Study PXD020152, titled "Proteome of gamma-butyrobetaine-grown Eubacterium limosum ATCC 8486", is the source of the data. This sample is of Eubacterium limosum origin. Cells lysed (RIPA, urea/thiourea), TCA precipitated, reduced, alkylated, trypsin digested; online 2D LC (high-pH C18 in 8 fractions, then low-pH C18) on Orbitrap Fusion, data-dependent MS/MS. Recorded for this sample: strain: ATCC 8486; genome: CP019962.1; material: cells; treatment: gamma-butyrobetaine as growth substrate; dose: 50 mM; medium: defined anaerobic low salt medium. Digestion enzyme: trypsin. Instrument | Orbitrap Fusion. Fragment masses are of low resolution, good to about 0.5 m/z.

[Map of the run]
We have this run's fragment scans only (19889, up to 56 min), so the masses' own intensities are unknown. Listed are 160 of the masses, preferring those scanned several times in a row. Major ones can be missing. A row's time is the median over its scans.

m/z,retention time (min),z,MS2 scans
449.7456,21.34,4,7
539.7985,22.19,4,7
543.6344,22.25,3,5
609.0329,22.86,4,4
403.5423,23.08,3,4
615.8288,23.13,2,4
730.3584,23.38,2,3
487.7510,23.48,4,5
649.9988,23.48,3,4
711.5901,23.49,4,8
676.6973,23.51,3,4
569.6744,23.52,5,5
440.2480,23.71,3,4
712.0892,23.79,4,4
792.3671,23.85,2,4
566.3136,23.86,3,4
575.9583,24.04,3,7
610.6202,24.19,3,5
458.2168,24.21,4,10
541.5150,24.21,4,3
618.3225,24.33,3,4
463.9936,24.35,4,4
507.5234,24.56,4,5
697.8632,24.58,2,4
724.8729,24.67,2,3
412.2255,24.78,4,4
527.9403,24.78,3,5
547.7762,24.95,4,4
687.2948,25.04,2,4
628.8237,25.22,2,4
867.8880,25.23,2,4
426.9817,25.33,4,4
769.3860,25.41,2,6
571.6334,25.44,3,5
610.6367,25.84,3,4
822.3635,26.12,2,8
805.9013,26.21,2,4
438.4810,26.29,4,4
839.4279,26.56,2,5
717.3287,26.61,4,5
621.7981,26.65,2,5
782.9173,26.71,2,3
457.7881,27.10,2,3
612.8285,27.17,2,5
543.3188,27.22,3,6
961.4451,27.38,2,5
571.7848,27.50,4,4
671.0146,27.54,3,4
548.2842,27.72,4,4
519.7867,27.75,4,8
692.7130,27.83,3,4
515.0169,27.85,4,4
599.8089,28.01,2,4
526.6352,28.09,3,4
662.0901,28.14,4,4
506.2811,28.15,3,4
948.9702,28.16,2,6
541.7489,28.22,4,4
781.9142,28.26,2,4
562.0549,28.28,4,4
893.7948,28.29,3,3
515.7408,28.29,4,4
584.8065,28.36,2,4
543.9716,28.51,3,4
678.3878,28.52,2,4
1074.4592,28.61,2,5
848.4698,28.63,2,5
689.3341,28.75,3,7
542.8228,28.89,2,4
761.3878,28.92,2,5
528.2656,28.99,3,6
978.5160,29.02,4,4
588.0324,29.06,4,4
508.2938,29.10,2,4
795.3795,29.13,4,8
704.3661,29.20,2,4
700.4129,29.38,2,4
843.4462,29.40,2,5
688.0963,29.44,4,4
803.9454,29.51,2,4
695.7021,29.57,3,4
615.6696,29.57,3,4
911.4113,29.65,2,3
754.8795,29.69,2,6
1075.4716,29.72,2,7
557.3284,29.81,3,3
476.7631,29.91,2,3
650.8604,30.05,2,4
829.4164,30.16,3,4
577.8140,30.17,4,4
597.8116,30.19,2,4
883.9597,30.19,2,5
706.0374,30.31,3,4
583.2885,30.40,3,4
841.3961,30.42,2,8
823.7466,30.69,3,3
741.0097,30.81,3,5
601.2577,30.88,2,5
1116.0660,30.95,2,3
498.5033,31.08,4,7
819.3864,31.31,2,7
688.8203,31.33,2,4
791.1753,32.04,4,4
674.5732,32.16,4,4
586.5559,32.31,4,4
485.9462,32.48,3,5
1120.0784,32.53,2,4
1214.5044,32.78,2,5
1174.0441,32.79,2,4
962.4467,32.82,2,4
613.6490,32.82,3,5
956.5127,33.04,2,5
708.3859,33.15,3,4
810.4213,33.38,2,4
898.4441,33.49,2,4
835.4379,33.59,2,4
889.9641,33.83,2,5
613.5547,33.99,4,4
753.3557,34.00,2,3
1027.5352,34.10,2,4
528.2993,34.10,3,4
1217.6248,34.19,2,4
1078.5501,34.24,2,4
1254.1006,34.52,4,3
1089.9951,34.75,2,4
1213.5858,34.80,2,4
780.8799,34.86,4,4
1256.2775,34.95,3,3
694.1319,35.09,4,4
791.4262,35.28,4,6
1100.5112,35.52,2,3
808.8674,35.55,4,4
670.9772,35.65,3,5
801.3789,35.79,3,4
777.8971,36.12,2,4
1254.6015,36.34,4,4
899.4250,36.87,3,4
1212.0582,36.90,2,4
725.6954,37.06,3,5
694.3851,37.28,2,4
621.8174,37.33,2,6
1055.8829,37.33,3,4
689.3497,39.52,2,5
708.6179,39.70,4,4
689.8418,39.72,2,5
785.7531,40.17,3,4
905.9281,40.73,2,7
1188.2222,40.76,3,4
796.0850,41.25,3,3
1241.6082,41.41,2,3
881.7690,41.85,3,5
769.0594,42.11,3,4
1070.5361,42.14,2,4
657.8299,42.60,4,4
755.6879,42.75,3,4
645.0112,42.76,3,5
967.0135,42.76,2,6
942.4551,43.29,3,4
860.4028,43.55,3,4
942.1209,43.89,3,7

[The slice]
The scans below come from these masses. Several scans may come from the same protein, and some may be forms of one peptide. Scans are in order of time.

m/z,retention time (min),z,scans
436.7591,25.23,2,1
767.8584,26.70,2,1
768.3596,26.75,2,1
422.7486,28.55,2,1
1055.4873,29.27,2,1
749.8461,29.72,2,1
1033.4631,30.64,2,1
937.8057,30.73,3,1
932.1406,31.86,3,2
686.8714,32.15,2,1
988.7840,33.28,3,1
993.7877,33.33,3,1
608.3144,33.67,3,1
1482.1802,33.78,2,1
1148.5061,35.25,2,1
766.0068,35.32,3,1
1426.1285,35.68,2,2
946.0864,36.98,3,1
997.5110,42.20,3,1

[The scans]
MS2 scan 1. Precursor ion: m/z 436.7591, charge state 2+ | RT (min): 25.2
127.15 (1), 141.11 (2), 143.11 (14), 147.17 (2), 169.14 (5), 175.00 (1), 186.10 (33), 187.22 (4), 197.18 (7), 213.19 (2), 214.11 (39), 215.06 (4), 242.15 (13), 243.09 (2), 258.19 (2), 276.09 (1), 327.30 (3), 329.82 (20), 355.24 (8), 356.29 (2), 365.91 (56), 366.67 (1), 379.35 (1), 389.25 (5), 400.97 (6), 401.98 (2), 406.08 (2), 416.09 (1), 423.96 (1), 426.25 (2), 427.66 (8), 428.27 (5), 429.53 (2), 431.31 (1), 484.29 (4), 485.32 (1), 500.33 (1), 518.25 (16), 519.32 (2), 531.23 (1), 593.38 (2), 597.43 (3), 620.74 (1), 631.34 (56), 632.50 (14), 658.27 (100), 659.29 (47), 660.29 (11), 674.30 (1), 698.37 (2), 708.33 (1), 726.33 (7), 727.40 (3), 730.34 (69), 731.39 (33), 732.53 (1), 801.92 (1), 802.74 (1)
Peaks accounted for: y3 at 389.25, y4 at 518.25, y5 at 631.34, y6 at 730.34, y6 2+ at 365.91, b2 at 143.11, b3 at 242.15, b4 at 355.24, b5 at 484.29, b6 at 597.43, b7 at 726.33, a3 at 214.11, a4 at 327.30, precursor-H2O 2+ at 427.66, b4 isotope at 356.29, b5 isotope at 485.32, y4 isotope at 519.32, y5 isotope at 632.50, b7 isotope at 727.40, y6 isotope at 731.39
Best match: AAVLEIEK
Assignment confidence: 99%
From: Uncharacterized protein (B2M23_12640, A0AAC9QVF2)

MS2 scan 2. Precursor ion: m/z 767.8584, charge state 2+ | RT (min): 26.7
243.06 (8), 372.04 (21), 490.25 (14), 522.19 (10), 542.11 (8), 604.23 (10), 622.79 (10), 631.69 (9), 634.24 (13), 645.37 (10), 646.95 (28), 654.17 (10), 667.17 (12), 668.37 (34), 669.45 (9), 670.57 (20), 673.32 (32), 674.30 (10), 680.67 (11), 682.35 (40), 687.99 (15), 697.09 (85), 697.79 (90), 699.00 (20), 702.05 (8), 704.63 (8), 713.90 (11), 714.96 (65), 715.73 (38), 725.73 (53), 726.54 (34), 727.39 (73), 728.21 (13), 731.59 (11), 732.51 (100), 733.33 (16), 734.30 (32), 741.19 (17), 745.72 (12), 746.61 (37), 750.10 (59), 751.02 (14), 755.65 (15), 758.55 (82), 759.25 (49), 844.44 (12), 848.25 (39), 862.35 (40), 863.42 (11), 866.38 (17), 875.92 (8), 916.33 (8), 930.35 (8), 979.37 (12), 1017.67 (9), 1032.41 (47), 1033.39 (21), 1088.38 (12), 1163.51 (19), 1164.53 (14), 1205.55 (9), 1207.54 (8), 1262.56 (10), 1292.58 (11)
Peaks accounted for: y4 at 490.25, y6 at 734.30, y7 at 862.35, y9 at 1032.41, y10 at 1163.51, y11 at 1292.58, y11 2+ at 646.95, b2 at 243.06, b3 at 372.04, b6 at 673.32, b8 at 916.33, b5-H2O at 542.11, precursor-H2O 2+ at 758.55, b6 isotope at 674.30, y7 isotope at 863.42, y9 isotope at 1033.39, y10 isotope at 1164.53
Best match: LEEMGIQDEDTVR
Assignment confidence: 99%
From: GTPase Obg (obg, A0AAC9QW74)

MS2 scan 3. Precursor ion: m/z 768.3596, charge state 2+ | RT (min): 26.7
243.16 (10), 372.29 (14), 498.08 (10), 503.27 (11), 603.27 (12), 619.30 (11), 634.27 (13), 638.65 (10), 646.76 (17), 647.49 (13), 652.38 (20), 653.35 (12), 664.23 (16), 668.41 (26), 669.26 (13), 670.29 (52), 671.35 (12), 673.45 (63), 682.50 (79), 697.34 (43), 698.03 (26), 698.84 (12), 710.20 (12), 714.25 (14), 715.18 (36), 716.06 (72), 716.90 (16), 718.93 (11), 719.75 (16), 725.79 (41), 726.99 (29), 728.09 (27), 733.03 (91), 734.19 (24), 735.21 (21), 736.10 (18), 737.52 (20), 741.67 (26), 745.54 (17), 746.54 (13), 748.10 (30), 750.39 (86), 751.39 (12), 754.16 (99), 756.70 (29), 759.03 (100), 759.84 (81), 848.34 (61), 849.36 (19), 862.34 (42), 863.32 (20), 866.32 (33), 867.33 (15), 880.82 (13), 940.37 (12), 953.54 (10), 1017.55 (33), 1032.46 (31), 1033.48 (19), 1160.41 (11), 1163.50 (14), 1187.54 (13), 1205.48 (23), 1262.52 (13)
Peaks accounted for: y5 at 619.30, y7 at 862.34, y9 at 1032.46, y10 at 1163.50, y11 2+ at 646.76, b2 at 243.16, b3 at 372.29, b4 at 503.27, b6 at 673.45, b10 at 1160.41, precursor-H2O 2+ at 759.03, y7 isotope at 863.32, y9 isotope at 1033.48
Best match: LEEMGIQDEDTVR picked at isotope +1
Assignment confidence: 99%
From: GTPase Obg (obg, A0AAC9QW74)

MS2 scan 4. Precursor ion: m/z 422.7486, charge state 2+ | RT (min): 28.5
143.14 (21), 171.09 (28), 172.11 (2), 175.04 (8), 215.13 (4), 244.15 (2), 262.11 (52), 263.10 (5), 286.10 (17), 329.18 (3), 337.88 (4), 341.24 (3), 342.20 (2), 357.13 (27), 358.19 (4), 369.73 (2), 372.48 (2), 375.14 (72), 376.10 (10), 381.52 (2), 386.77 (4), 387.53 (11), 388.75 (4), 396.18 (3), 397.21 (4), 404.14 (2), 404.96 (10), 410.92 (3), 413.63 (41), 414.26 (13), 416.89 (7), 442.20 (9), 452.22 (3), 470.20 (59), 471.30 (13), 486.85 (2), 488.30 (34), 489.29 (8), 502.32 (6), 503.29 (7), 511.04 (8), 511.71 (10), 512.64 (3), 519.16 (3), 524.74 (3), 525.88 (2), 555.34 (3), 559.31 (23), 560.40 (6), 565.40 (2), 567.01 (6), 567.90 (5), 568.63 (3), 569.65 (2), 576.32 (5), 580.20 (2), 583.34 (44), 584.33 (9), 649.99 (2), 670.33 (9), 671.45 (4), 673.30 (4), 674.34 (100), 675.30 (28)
Peaks accounted for: y1 at 175.04, y2 at 262.11, y3 at 375.14, y4 at 488.30, y5 at 559.31, y6 at 674.34, b2 at 171.09, b3 at 286.10, b4 at 357.13, b5 at 470.20, b6 at 583.34, b7 at 670.33, b5-H2O at 452.22, a2 at 143.14, a5 at 442.20, a6 at 555.34, precursor-H2O 2+ at 413.63, y3 isotope at 376.10, y4 isotope at 489.29, y5 isotope at 560.40, b6 isotope at 584.33, b7 isotope at 671.45, y6 isotope at 675.30
Best match: GIDALLSR
Assignment confidence: 99%
From: GTPase Obg (obg, A0AAC9QW74)

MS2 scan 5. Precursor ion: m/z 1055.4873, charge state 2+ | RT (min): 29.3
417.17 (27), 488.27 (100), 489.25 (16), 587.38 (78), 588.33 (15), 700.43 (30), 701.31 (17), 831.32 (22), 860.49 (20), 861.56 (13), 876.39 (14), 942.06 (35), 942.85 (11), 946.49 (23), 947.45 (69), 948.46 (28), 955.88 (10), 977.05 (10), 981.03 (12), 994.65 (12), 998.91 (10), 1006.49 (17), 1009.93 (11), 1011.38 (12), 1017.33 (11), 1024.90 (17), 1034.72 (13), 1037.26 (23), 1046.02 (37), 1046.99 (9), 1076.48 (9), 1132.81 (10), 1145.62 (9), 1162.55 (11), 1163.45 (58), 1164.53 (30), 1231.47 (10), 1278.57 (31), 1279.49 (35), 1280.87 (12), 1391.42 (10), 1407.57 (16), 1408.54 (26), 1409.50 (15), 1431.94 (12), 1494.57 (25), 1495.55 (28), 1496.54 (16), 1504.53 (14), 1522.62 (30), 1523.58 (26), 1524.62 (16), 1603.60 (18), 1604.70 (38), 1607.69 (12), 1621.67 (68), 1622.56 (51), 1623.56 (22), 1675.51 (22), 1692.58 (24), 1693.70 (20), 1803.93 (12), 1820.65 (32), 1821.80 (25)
Peaks accounted for: y4 at 417.17, y5 at 488.27, y6 at 587.38, y7 at 700.43, y8 at 860.49, y9 at 947.45, y10 at 1076.48, y11 at 1163.45, y12 at 1278.57, y13 at 1407.57, y14 at 1494.57, y15 at 1607.69, y17 2+ at 942.06, y18 2+ at 998.91, b7 at 831.32, b8 at 946.49, b10 at 1162.55, b13 at 1522.62, b14 at 1621.67, b15 at 1692.58, b16 at 1820.65, b11-H2O at 1231.47, b13-H2O at 1504.53, b14-H2O at 1603.60, precursor-H2O 2+ at 1046.02, y5 isotope at 489.25, y6 isotope at 588.33, y7 isotope at 701.31, y8 isotope at 861.56, y9 isotope at 948.46, y11 isotope at 1164.53, y14 isotope at 1495.55, b13 isotope at 1523.58, b14 isotope at 1622.56, b15 isotope at 1693.70, b16 isotope at 1821.80
Best match: ILC(cam)DLSEDSESC(cam)IVAQGGR picked at isotope +1
Assignment confidence: 99%
From: GTPase Obg (obg, A0AAC9QW74)

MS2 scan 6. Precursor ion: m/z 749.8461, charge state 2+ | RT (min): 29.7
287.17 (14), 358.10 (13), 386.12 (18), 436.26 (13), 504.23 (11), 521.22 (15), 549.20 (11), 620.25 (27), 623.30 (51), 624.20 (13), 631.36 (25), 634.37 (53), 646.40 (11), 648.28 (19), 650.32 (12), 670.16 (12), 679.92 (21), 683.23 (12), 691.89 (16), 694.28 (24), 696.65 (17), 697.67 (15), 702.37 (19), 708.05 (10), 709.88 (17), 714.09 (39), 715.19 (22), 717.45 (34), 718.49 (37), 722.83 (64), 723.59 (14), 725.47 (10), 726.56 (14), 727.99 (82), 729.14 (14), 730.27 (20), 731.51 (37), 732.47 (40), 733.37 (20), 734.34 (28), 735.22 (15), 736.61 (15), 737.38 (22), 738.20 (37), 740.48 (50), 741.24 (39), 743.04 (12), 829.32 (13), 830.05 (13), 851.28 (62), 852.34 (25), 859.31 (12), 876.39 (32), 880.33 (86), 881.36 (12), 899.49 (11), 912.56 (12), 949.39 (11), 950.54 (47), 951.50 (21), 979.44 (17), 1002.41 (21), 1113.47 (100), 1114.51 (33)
Peaks accounted for: y5 at 623.30, y7 at 851.28, y8 at 950.54, y9 at 1113.47, b3 at 287.17, b4 at 386.12, b5 at 549.20, b6 at 648.28, b8 at 876.39, y6-H2O at 734.34, b7-NH3 at 730.27, b8-NH3 at 859.31, a4 at 358.10, a5 at 521.22, a6 at 620.25, precursor-H2O 2+ at 740.48, y5 isotope at 624.20, y6-H2O isotope at 735.22, y7 isotope at 852.34, y8 isotope at 951.50, y9 isotope at 1114.51
Best match: DGNVYVVEGDFER
Assignment confidence: 99%
From: GTPase Obg (obg, A0AAC9QW74)

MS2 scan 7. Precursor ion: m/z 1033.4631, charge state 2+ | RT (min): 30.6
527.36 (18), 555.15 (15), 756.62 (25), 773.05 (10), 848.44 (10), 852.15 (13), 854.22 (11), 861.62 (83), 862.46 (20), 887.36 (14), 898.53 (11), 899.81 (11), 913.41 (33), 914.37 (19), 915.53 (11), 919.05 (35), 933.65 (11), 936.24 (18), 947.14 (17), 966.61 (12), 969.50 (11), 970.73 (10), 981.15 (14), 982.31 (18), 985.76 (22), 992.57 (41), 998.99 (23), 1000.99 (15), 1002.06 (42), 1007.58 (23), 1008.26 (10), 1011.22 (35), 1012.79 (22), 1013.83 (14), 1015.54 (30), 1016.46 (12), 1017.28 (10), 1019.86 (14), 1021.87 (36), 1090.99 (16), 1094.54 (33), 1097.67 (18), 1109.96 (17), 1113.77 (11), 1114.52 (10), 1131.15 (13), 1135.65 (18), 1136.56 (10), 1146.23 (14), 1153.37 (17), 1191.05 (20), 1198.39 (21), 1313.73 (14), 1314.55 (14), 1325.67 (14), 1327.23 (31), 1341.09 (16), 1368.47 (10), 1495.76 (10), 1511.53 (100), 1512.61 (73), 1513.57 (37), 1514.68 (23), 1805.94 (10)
Peaks accounted for: y8 at 913.41, y11 at 1198.39, y14 at 1511.53, y16 2+ at 861.62, y17 2+ at 919.05, b5 at 555.15, b11 at 1153.37, y8 isotope at 914.37, y14 isotope at 1512.61
Best match: DNDPLPSETALC(cam)AEYGASR
Assignment confidence: 99%
From: GntR family transcriptional regulator (PTZ04_15350, A0ABT5URQ4)

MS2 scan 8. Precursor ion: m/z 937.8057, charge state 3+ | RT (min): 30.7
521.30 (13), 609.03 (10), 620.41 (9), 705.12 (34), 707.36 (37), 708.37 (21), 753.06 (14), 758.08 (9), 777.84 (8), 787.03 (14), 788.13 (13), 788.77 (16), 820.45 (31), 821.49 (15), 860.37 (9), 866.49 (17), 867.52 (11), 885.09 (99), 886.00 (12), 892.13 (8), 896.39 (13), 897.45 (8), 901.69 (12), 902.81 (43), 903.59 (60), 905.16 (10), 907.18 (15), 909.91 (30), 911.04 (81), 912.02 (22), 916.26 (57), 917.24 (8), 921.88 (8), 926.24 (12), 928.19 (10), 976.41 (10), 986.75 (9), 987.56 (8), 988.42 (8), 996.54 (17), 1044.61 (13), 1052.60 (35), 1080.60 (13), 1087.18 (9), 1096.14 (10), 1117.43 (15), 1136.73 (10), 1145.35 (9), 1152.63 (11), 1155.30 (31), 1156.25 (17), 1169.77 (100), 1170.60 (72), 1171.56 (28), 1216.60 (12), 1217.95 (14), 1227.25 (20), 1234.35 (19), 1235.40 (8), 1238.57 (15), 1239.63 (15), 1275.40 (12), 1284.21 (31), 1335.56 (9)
Peaks accounted for: y4 at 521.30, y5 at 620.41, y6 at 707.36, y7 at 820.45, y9 at 1080.60, y11 at 1238.57, y18 2+ at 1044.61, y20 2+ at 1152.63, y21 2+ at 1234.35, b7 at 860.37, b8 at 988.42, b10 at 1216.60, b10 2+ at 609.03, b13 2+ at 787.03, b18 2+ at 1052.60, b19 2+ at 1096.14, b21 2+ at 1227.25, b22 2+ at 1284.21, b19-H2O 2+ at 1087.18, b20-H2O 2+ at 1136.73, y6 isotope at 708.37, y7 isotope at 821.49, y11 isotope at 1239.63
Best match: LTEYSEHKLDLNEGTM(ox)ILSVYNPK picked at isotope +1
Assignment confidence: 99%
From: Uncharacterized protein (B2M23_12640, A0AAC9QVF2)

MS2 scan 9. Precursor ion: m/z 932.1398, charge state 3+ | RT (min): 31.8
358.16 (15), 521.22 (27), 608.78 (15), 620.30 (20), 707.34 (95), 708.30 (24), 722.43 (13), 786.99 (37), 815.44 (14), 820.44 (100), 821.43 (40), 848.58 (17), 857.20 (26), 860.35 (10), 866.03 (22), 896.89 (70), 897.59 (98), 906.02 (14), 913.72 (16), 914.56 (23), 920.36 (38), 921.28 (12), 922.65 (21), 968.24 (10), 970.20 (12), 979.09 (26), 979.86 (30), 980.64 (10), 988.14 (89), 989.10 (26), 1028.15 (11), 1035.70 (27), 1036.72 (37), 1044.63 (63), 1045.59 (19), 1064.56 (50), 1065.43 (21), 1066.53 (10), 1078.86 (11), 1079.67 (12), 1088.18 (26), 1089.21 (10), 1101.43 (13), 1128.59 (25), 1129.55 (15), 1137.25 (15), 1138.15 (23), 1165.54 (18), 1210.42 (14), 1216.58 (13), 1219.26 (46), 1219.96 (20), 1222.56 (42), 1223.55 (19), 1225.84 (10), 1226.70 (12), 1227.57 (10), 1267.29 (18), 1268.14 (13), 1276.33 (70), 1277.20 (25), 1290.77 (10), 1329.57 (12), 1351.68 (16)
Peaks accounted for: y3 at 358.16, y4 at 521.22, y5 at 620.30, y6 at 707.34, y7 at 820.44, y9 at 1064.56, y10 at 1165.54, y11 at 1222.56, y12 at 1351.68, y17 2+ at 968.24, y18 2+ at 1036.72, y22 2+ at 1290.77, b7 at 860.35, b10 at 1216.58, b10 2+ at 608.78, b11 at 1329.57, b12 2+ at 722.43, b13 2+ at 786.99, b14 2+ at 815.44, b15 2+ at 866.03, b17 2+ at 988.14, b18 2+ at 1044.63, b19 2+ at 1088.18, b21 2+ at 1219.26, b22 2+ at 1276.33, b17-H2O 2+ at 979.09, b18-H2O 2+ at 1035.70, b20-H2O 2+ at 1128.59, b22-H2O 2+ at 1267.29, b9 or y19 2+ at 1101.43, y6 isotope at 708.30, y7 isotope at 821.43, y9 isotope at 1065.43, y11 isotope at 1223.55
Best match: LTEYSEHKLDLNEGTMILSVYNPK
Assignment confidence: 99%
From: Uncharacterized protein (B2M23_12640, A0AAC9QVF2)

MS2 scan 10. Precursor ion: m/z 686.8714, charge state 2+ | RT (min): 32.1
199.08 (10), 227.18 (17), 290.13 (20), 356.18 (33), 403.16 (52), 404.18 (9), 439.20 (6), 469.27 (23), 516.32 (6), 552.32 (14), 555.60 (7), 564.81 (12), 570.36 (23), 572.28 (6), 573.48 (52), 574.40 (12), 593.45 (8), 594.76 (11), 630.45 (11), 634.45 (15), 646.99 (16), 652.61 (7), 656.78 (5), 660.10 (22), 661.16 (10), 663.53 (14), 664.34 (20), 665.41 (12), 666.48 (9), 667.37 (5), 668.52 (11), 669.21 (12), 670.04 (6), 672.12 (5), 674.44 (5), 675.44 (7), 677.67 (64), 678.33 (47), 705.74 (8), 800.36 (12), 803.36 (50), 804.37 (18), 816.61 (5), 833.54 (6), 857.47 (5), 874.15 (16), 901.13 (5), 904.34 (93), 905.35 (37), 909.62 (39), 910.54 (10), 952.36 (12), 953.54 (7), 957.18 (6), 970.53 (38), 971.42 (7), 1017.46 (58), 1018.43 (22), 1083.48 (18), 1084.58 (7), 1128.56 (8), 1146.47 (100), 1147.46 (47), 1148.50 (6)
Peaks accounted for: y2 at 290.13, y3 at 403.16, y4 at 516.32, y7 at 803.36, y8 at 904.34, y9 at 1017.46, y10 at 1146.47, y11 2+ at 630.45, b2 at 227.18, b3 at 356.18, b4 at 469.27, b5 at 570.36, b7 at 800.36, b8 at 857.47, b9 at 970.53, b10 at 1083.48, y10-H2O at 1128.56, y10-H2O 2+ at 564.81, b5-H2O at 552.32, a2 at 199.08, y5 or y10 2+ at 573.48, precursor-H2O 2+ at 677.67, y3 isotope at 404.18, y7 isotope at 804.37, y8 isotope at 905.35, b9 isotope at 971.42, y9 isotope at 1018.43, b10 isotope at 1084.58, y10 isotope at 1147.46
Best match: IIELTDDGIIDR
Assignment confidence: 99%
From: ABC transporter ATP-binding protein (B2M23_19760, A0AAC9QXN5)

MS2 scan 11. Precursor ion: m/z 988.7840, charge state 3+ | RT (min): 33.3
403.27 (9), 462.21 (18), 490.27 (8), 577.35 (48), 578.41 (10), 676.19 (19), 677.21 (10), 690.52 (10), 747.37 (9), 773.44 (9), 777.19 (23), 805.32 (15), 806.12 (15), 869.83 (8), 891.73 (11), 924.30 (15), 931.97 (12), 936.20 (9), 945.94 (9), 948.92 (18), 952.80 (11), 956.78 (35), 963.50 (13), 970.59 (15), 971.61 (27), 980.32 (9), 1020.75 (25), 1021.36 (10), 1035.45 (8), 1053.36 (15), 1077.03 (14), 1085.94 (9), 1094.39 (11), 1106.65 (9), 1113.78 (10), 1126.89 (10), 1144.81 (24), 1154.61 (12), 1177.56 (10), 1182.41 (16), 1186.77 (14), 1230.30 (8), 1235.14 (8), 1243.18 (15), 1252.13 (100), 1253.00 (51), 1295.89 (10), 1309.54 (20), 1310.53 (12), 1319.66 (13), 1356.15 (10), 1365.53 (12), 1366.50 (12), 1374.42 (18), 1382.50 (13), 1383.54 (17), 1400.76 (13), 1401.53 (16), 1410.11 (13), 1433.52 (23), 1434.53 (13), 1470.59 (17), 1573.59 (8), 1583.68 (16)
Peaks accounted for: y4 at 462.21, y6 at 676.19, y7 at 777.19, y8 at 924.30, y9 at 1053.36, y10 at 1182.41, b17 2+ at 891.73, b18 2+ at 956.78, b19 2+ at 1020.75, b20 2+ at 1094.39, b21 2+ at 1144.81, b23 2+ at 1252.13, b24 2+ at 1309.54, y9-H2O at 1035.45, b23-H2O 2+ at 1243.18, y12 or b13 at 1382.50, y6 isotope at 677.21
Best match: KMESANYSDDGIATVSLEEFTN(deam)VDEAK
Assignment confidence: 85%
Next best: something unlisted, 15%
From: Uncharacterized protein (B2M23_12640, A0AAC9QVF2)

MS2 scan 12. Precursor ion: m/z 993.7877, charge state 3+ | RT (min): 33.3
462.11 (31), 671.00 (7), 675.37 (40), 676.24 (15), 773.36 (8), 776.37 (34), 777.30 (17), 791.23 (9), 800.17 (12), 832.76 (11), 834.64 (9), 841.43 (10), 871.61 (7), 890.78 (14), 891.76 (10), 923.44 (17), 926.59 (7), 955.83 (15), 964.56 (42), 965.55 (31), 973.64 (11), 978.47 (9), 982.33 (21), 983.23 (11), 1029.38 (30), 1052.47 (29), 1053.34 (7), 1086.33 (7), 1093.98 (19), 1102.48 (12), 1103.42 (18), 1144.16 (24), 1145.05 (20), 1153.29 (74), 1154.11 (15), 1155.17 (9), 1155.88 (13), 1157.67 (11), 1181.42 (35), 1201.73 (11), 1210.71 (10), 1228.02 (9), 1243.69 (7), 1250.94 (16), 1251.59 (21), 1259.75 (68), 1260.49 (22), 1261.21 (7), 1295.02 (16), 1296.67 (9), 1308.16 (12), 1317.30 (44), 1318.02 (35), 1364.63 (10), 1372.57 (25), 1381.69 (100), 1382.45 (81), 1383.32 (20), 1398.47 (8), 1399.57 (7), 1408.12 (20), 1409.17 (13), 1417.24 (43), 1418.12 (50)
Compared with scan 11, the neutral mass is about 15.01 Da heavier. The peaks in common include that scan's y4. Moved by the same mass, divided by the ion's charge: that scan's b18 2+ to 964.56, b23 2+ to 1259.75, b24 2+ to 1317.30.
Peaks accounted for: y4 at 462.11, y6 at 675.37, y7 at 776.37, y8 at 923.44, y9 at 1052.47, y10 at 1181.42, b13 at 1398.47, b15 2+ at 800.17, b18 2+ at 964.56, b19 2+ at 1029.38, b20 2+ at 1102.48, b21 2+ at 1153.29, b23 2+ at 1259.75, b24 2+ at 1317.30, b26 2+ at 1417.24, y12-NH3 at 1364.63, b21-H2O 2+ at 1144.16, b24-H2O 2+ at 1308.16, b25-H2O 2+ at 1372.57, b26-H2O 2+ at 1408.12, y12 or b25 2+ at 1381.69, y6 isotope at 676.24, y7 isotope at 777.30, y9 isotope at 1053.34, b13 isotope at 1399.57
Best match: KM(ox)ESANYSDDGIATVSLEEFTNVDEAK
Assignment confidence: 90%
From: Uncharacterized protein (B2M23_12640, A0AAC9QVF2)

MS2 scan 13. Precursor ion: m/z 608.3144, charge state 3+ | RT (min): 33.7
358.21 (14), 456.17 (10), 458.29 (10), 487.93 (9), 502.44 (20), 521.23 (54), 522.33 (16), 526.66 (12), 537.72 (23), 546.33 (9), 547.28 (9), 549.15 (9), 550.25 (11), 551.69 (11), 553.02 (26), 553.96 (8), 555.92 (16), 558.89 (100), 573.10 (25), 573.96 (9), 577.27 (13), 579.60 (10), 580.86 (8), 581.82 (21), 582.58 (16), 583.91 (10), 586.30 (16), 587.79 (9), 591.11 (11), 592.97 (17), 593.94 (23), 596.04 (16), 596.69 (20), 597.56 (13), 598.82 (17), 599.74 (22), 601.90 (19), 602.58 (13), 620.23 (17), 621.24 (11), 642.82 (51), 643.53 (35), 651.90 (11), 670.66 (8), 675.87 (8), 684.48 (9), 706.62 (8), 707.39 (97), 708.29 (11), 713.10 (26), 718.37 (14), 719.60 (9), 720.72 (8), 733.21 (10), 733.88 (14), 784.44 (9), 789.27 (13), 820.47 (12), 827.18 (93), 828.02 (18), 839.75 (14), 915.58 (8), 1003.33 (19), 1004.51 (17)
Against scan 9, this peptide measures about 971.48 Da lighter. The peaks in common include scan 9's y3, y4, y5, y6 and y7. Moved by the same mass, divided by the ion's charge: that scan's b17 2+ to 502.44 (b9 2+ here), b18 2+ to 558.89 (b10 2+ here).
Peaks accounted for: y3 at 358.21, y4 at 521.23, y5 at 620.23, y6 at 707.39, y7 at 820.47, y12 2+ at 684.48, b4 at 456.17, b9 at 1003.33, b9 2+ at 502.44, b10 2+ at 558.89, b12 2+ at 651.90, y8-H2O at 915.58, b12-H2O 2+ at 642.82, y4 isotope at 522.33, y6 isotope at 708.29
Best match: LDLNEGTM(ox)ILSVYNPK
Assignment confidence: 90%
From: Uncharacterized protein (B2M23_12640, A0AAC9QVF2)

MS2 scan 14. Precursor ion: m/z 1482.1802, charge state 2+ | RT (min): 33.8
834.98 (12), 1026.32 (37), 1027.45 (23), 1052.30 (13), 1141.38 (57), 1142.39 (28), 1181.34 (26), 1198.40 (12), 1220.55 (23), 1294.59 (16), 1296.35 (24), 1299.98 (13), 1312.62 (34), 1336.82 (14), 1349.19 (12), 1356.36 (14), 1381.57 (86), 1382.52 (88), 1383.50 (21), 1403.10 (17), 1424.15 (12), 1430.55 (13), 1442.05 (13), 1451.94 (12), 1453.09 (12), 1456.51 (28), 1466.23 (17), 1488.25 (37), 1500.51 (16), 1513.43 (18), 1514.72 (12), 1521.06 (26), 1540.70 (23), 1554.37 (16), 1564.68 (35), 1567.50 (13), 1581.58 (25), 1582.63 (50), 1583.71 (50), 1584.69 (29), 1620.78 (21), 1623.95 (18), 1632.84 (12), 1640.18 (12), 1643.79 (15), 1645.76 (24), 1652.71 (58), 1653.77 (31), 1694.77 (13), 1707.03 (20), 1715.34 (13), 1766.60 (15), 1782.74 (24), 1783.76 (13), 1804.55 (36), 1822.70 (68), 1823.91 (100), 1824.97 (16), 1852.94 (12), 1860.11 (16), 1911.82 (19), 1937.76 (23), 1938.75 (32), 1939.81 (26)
Peaks accounted for: y9 at 1052.30, y11 at 1294.59, y12 at 1381.57, y14 at 1581.58, y15 at 1652.71, y17 at 1822.70, y18 at 1937.76, b9 at 1026.32, b10 at 1141.38, b11 at 1198.40, b13 at 1382.52, b15 at 1582.63, b17 at 1782.74, b18 at 1911.82, b11-NH3 at 1181.34, y14-NH3 or b15-H2O at 1564.68, b9 isotope at 1027.45, b10 isotope at 1142.39, b13 isotope at 1383.50, b15 isotope at 1583.71, y15 isotope at 1653.77, b17 isotope at 1783.76, y18 isotope at 1938.75
Best match: KMESANYSDDGIATVSLEEFTNVDEAK
Assignment confidence: 90%
From: Uncharacterized protein (B2M23_12640, A0AAC9QVF2)

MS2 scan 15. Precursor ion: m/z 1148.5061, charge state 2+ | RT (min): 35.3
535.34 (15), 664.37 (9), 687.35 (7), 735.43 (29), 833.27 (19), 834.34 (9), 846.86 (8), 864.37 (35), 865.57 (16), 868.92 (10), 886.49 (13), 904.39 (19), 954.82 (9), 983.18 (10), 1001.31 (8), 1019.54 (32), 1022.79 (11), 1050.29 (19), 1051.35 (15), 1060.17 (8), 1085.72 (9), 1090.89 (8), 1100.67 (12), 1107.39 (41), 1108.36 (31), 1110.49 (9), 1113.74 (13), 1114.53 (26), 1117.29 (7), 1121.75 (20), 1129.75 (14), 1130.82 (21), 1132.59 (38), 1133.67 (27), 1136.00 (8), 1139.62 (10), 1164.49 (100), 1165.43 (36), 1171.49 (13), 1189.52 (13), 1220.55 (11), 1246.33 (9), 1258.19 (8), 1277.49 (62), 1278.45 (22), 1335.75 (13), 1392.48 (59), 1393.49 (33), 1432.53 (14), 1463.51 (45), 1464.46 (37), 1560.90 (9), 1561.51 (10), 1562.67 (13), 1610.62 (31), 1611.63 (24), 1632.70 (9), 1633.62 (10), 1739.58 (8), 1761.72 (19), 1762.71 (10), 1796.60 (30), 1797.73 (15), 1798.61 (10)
Peaks accounted for: y5 at 535.34, y6 at 664.37, y7 at 735.43, y8 at 864.37, y9 at 1050.29, y10 at 1107.39, y11 at 1164.49, y12 at 1277.49, y13 at 1392.48, y14 at 1463.51, y15 at 1610.62, y16 at 1739.58, y17 at 1796.60, b8 at 833.27, b9 at 904.39, b10 at 1019.54, b11 at 1132.59, b12 at 1189.52, b13 at 1246.33, b14 at 1432.53, b15 at 1561.51, b16 at 1632.70, b17 at 1761.72, b9-H2O at 886.49, b10-H2O at 1001.31, b11-H2O at 1114.53, b12-H2O at 1171.49, precursor-H2O 2+ at 1139.62, b8 isotope at 834.34, y8 isotope at 865.57, y9 isotope at 1051.35, y10 isotope at 1108.36, b11 isotope at 1133.67, y11 isotope at 1165.43, y12 isotope at 1278.45, y13 isotope at 1393.49, y14 isotope at 1464.46, y15 isotope at 1611.63, b16 isotope at 1633.62, b17 isotope at 1762.71, y17 isotope at 1797.73
Best match: AGELEGEFADLGGWEAESDASR
Assignment confidence: 99%
From: ABC transporter ATP-binding protein (B2M23_19760, A0AAC9QXN5)

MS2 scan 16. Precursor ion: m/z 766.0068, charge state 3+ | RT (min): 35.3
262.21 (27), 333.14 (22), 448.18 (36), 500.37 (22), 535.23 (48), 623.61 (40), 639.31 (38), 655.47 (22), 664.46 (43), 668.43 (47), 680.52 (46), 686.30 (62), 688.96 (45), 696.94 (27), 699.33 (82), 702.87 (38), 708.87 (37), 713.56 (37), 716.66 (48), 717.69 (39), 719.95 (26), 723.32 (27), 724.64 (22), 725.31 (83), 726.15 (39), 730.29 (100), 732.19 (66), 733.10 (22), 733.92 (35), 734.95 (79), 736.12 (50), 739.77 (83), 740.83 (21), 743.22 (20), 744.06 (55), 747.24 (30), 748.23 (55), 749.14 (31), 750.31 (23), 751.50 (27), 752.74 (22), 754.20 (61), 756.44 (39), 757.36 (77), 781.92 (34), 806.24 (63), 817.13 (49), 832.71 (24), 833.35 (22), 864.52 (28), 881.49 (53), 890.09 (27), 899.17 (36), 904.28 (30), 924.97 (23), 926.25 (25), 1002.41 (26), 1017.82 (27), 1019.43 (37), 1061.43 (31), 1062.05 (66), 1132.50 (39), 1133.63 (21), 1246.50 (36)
The same neutral mass as scan 15, at another charge and at about the same time. Shared peaks include that scan's b8, b9, b10, b11, b13, y5, y6 and y8.
Peaks accounted for: y2 at 262.21, y3 at 333.14, y4 at 448.18, y5 at 535.23, y6 at 664.46, y8 at 864.52, y12 2+ at 639.31, y13 2+ at 696.94, y14 2+ at 732.19, y15 2+ at 806.24, y17 2+ at 899.17, b5 at 500.37, b7 at 686.30, b8 at 833.35, b9 at 904.28, b10 at 1019.43, b11 at 1132.50, b13 at 1246.50, b13 2+ at 623.61, b14 2+ at 716.66, b16 2+ at 817.13, b17 2+ at 881.49, b18 2+ at 924.97, b20 2+ at 1017.82, b21 2+ at 1061.43, y14-H2O 2+ at 723.32, y17-H2O 2+ at 890.09, b11 isotope at 1133.63
Best match: AGELEGEFADLGGWEAESDASR
Assignment confidence: 99%
From: ABC transporter ATP-binding protein (B2M23_19760, A0AAC9QXN5)

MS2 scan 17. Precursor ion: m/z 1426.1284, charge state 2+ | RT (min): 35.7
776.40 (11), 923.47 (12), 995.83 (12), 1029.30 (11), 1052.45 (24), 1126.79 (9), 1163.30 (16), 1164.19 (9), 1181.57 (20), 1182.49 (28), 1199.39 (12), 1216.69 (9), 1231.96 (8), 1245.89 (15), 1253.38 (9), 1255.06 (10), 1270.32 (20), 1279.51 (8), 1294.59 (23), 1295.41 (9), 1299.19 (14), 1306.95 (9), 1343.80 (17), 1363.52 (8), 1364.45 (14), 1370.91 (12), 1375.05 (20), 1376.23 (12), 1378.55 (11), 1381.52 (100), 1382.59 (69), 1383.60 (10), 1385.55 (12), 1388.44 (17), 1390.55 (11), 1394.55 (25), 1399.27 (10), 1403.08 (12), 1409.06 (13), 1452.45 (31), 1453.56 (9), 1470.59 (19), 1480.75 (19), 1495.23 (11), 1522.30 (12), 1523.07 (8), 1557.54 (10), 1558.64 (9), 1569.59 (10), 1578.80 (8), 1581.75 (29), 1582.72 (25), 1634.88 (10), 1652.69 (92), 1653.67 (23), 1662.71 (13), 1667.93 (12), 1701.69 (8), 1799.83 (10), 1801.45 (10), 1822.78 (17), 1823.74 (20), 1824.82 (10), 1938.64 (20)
Relative to scan 12, this peptide measures about 128.10 Da lighter. The peaks in common include that scan's y7, y8, y9 and y10. Moved by the same mass: that scan's b13 to 1270.32 (b12 here).
Peaks accounted for: y7 at 776.40, y8 at 923.47, y9 at 1052.45, y10 at 1181.57, y11 at 1294.59, y12 at 1381.52, y13 at 1480.75, y14 at 1581.75, y15 at 1652.69, y17 at 1822.78, b9 at 1029.30, b11 at 1199.39, b12 at 1270.32, b14 at 1470.59, b15 at 1557.54, b17 at 1799.83, y12-H2O at 1363.52, b11-NH3 at 1182.49, b12-NH3 at 1253.38, b14-H2O at 1452.45, y11 isotope at 1295.41, y12 isotope at 1382.59, b15 isotope at 1558.64, y14 isotope at 1582.72, y17 isotope at 1823.74
Best match: M(ox)ESANYSDDGIATVSLEEFTNVDEAK
Assignment confidence: 90%
From: Uncharacterized protein (B2M23_12640, A0AAC9QVF2)

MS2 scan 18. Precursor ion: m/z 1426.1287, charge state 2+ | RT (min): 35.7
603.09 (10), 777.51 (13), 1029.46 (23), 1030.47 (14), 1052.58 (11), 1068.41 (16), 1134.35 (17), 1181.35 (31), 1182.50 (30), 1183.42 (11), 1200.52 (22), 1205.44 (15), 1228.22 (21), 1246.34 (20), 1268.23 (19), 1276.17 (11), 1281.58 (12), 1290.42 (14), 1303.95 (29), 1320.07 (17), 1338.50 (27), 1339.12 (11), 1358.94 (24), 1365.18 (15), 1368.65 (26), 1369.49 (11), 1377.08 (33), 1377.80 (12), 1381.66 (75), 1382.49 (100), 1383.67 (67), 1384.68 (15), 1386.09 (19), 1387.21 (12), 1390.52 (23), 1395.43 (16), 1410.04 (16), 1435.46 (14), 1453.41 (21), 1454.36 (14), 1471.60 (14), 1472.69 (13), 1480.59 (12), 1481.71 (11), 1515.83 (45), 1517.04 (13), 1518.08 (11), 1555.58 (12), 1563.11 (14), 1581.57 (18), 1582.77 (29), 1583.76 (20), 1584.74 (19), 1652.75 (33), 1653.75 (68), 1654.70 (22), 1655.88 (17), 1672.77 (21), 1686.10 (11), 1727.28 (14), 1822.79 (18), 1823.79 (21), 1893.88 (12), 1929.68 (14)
Same precursor as scan 17 and at about the same time. Recurring here: scan 17's b9, y9, y12, y13, y14, y15 and y17.
Peaks accounted for: y9 at 1052.58, y12 at 1381.66, y13 at 1480.59, y14 at 1581.57, y15 at 1652.75, y17 at 1822.79, b9 at 1029.46, b10-H2O at 1068.41, b16-NH3 at 1653.75, y10 or b11-H2O at 1181.35, b9 isotope at 1030.47, y13 isotope at 1481.71, b16-NH3 isotope at 1654.70, y17 isotope at 1823.79
Best match: M(ox)ESANYSDDGIATVSLEEFTNVDEAK
Assignment confidence: 90%
From: Uncharacterized protein (B2M23_12640, A0AAC9QVF2)

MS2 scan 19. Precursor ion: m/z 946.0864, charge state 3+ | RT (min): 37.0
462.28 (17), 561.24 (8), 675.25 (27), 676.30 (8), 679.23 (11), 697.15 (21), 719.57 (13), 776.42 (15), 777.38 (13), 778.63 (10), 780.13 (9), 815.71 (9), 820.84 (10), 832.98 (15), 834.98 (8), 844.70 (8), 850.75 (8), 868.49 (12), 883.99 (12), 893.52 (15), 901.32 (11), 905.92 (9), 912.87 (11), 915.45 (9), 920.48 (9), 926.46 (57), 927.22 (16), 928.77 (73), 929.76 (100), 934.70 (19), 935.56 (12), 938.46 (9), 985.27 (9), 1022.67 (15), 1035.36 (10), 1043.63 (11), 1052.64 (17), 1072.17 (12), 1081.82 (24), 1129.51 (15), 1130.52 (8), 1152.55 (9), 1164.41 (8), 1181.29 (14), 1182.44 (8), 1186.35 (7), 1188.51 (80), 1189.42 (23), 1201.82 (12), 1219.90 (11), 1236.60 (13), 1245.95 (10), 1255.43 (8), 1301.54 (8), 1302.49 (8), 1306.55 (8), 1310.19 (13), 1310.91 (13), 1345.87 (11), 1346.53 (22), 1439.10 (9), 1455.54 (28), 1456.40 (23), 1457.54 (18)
Peaks accounted for: y5 at 561.24, y6 at 675.25, y7 at 776.42, y10 at 1181.29, b6 at 697.15, b12 at 1255.43, b14 at 1455.54, b22 2+ at 1188.51, b24 2+ at 1310.19, b25 2+ at 1345.87, y9-NH3 at 1035.36, y10-NH3 at 1164.41, b21-H2O 2+ at 1129.51, y4 or y8 2+ at 462.28, b6-H2O or b13 2+ at 679.23, y6 isotope at 676.30, y10 isotope at 1182.44, b14 isotope at 1456.40
Best match: MESAN(deam)YSDDGIATVSLEEFTNVDEAK
Assignment confidence: 50%
Next best: MESANYSDDGIATVSLEEFTN(deam)VDEAK, 5%; something unlisted, 45%
From: Uncharacterized protein (B2M23_12640, A0AAC9QVF2), if the peptide is right

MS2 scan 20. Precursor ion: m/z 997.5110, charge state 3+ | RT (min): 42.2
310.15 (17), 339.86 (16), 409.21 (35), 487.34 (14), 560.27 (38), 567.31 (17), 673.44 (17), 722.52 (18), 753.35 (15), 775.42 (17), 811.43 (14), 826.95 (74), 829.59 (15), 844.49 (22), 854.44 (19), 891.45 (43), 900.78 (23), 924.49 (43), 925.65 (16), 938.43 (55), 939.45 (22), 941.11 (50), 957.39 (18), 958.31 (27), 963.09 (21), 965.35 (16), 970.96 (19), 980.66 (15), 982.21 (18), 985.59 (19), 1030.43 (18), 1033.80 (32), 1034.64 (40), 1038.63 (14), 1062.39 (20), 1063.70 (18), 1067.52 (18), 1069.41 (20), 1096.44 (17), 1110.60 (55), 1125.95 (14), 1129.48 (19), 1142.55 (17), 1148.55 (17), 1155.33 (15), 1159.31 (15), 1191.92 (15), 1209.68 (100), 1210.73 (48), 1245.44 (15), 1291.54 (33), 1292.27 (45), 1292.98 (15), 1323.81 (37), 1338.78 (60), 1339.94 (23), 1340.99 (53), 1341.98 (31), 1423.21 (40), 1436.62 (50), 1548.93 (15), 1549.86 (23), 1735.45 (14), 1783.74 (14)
Peaks accounted for: y2 at 310.15, y3 at 409.21, y8 at 938.43, y9 at 1067.52, y14 2+ at 826.95, y15 2+ at 891.45, y16 2+ at 941.11, y18 2+ at 1033.80, y20 2+ at 1155.33, b5 at 567.31, b7 at 811.43, b8 at 924.49, b10 at 1110.60, b11 at 1209.68, b12 at 1338.78, b14 at 1548.93, b14 2+ at 775.42, b19 2+ at 1062.39, b23 2+ at 1291.54, b24 2+ at 1340.99, y10-H2O at 1148.55, b8 isotope at 925.65, y8 isotope at 939.45, b11 isotope at 1210.73, b12 isotope at 1339.94
Best match: VIQLLDEIGEVEPIFEVEADEDVVYK
Assignment confidence: 90%
From: GTPase Obg (obg, A0AAC9QW74)

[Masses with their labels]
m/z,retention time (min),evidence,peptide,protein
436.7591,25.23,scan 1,AAVLEIEK,Uncharacterized protein (A0AAC9QVF2)
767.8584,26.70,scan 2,LEEMGIQDEDTVR,obg
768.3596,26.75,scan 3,LEEMGIQDEDTVR picked at isotope +1,obg
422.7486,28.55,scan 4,GIDALLSR,obg
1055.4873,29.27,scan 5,ILC(cam)DLSEDSESC(cam)IVAQGGR picked at isotope +1,obg
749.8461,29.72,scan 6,DGNVYVVEGDFER,obg
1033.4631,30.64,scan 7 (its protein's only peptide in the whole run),DNDPLPSETALC(cam)AEYGASR,GntR family transcriptional regulator (A0ABT5URQ4) (rests on one peptide)
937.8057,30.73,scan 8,LTEYSEHKLDLNEGTM(ox)ILSVYNPK picked at isotope +1,Uncharacterized protein (A0AAC9QVF2)
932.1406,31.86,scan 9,LTEYSEHKLDLNEGTMILSVYNPK,Uncharacterized protein (A0AAC9QVF2)
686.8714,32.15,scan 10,IIELTDDGIIDR,ABC transporter ATP-binding protein (A0AAC9QXN5)
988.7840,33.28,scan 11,KMESANYSDDGIATVSLEEFTN(deam)VDEAK,Uncharacterized protein (A0AAC9QVF2)
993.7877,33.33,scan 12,KM(ox)ESANYSDDGIATVSLEEFTNVDEAK,Uncharacterized protein (A0AAC9QVF2)
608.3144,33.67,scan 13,LDLNEGTM(ox)ILSVYNPK,Uncharacterized protein (A0AAC9QVF2)
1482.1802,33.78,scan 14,KMESANYSDDGIATVSLEEFTNVDEAK,Uncharacterized protein (A0AAC9QVF2)
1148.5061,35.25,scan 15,AGELEGEFADLGGWEAESDASR,ABC transporter ATP-binding protein (A0AAC9QXN5)
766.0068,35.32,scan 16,AGELEGEFADLGGWEAESDASR,ABC transporter ATP-binding protein (A0AAC9QXN5)
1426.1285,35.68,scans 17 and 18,M(ox)ESANYSDDGIATVSLEEFTNVDEAK,Uncharacterized protein (A0AAC9QVF2)
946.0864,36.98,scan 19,MESAN(deam)YSDDGIATVSLEEFTNVDEAK (only a guess),"Uncharacterized protein (A0AAC9QVF2), if the peptide is right"
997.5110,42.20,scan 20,VIQLLDEIGEVEPIFEVEADEDVVYK,obg

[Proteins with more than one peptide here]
- Scans 1, 8, 9, 11, 12, 13, 14, 17 and 18: 5 peptides of Uncharacterized protein (B2M23_12640, A0AAC9QVF2). These scans cover residues 12-70 of its 89 residues. Scan 19 may belong here too.
- Scans 2, 3, 4, 5, 6 and 20: 5 peptides of GTPase Obg (obg, A0AAC9QW74). These scans cover residues 103-121, 317-350, 363-375 and 404-416 of its 426 residues.
- Scans 10, 15 and 16: 2 peptides of ABC transporter ATP-binding protein (B2M23_19760, A0AAC9QXN5). These scans cover residues 116-137 and 505-516 of its 532 residues.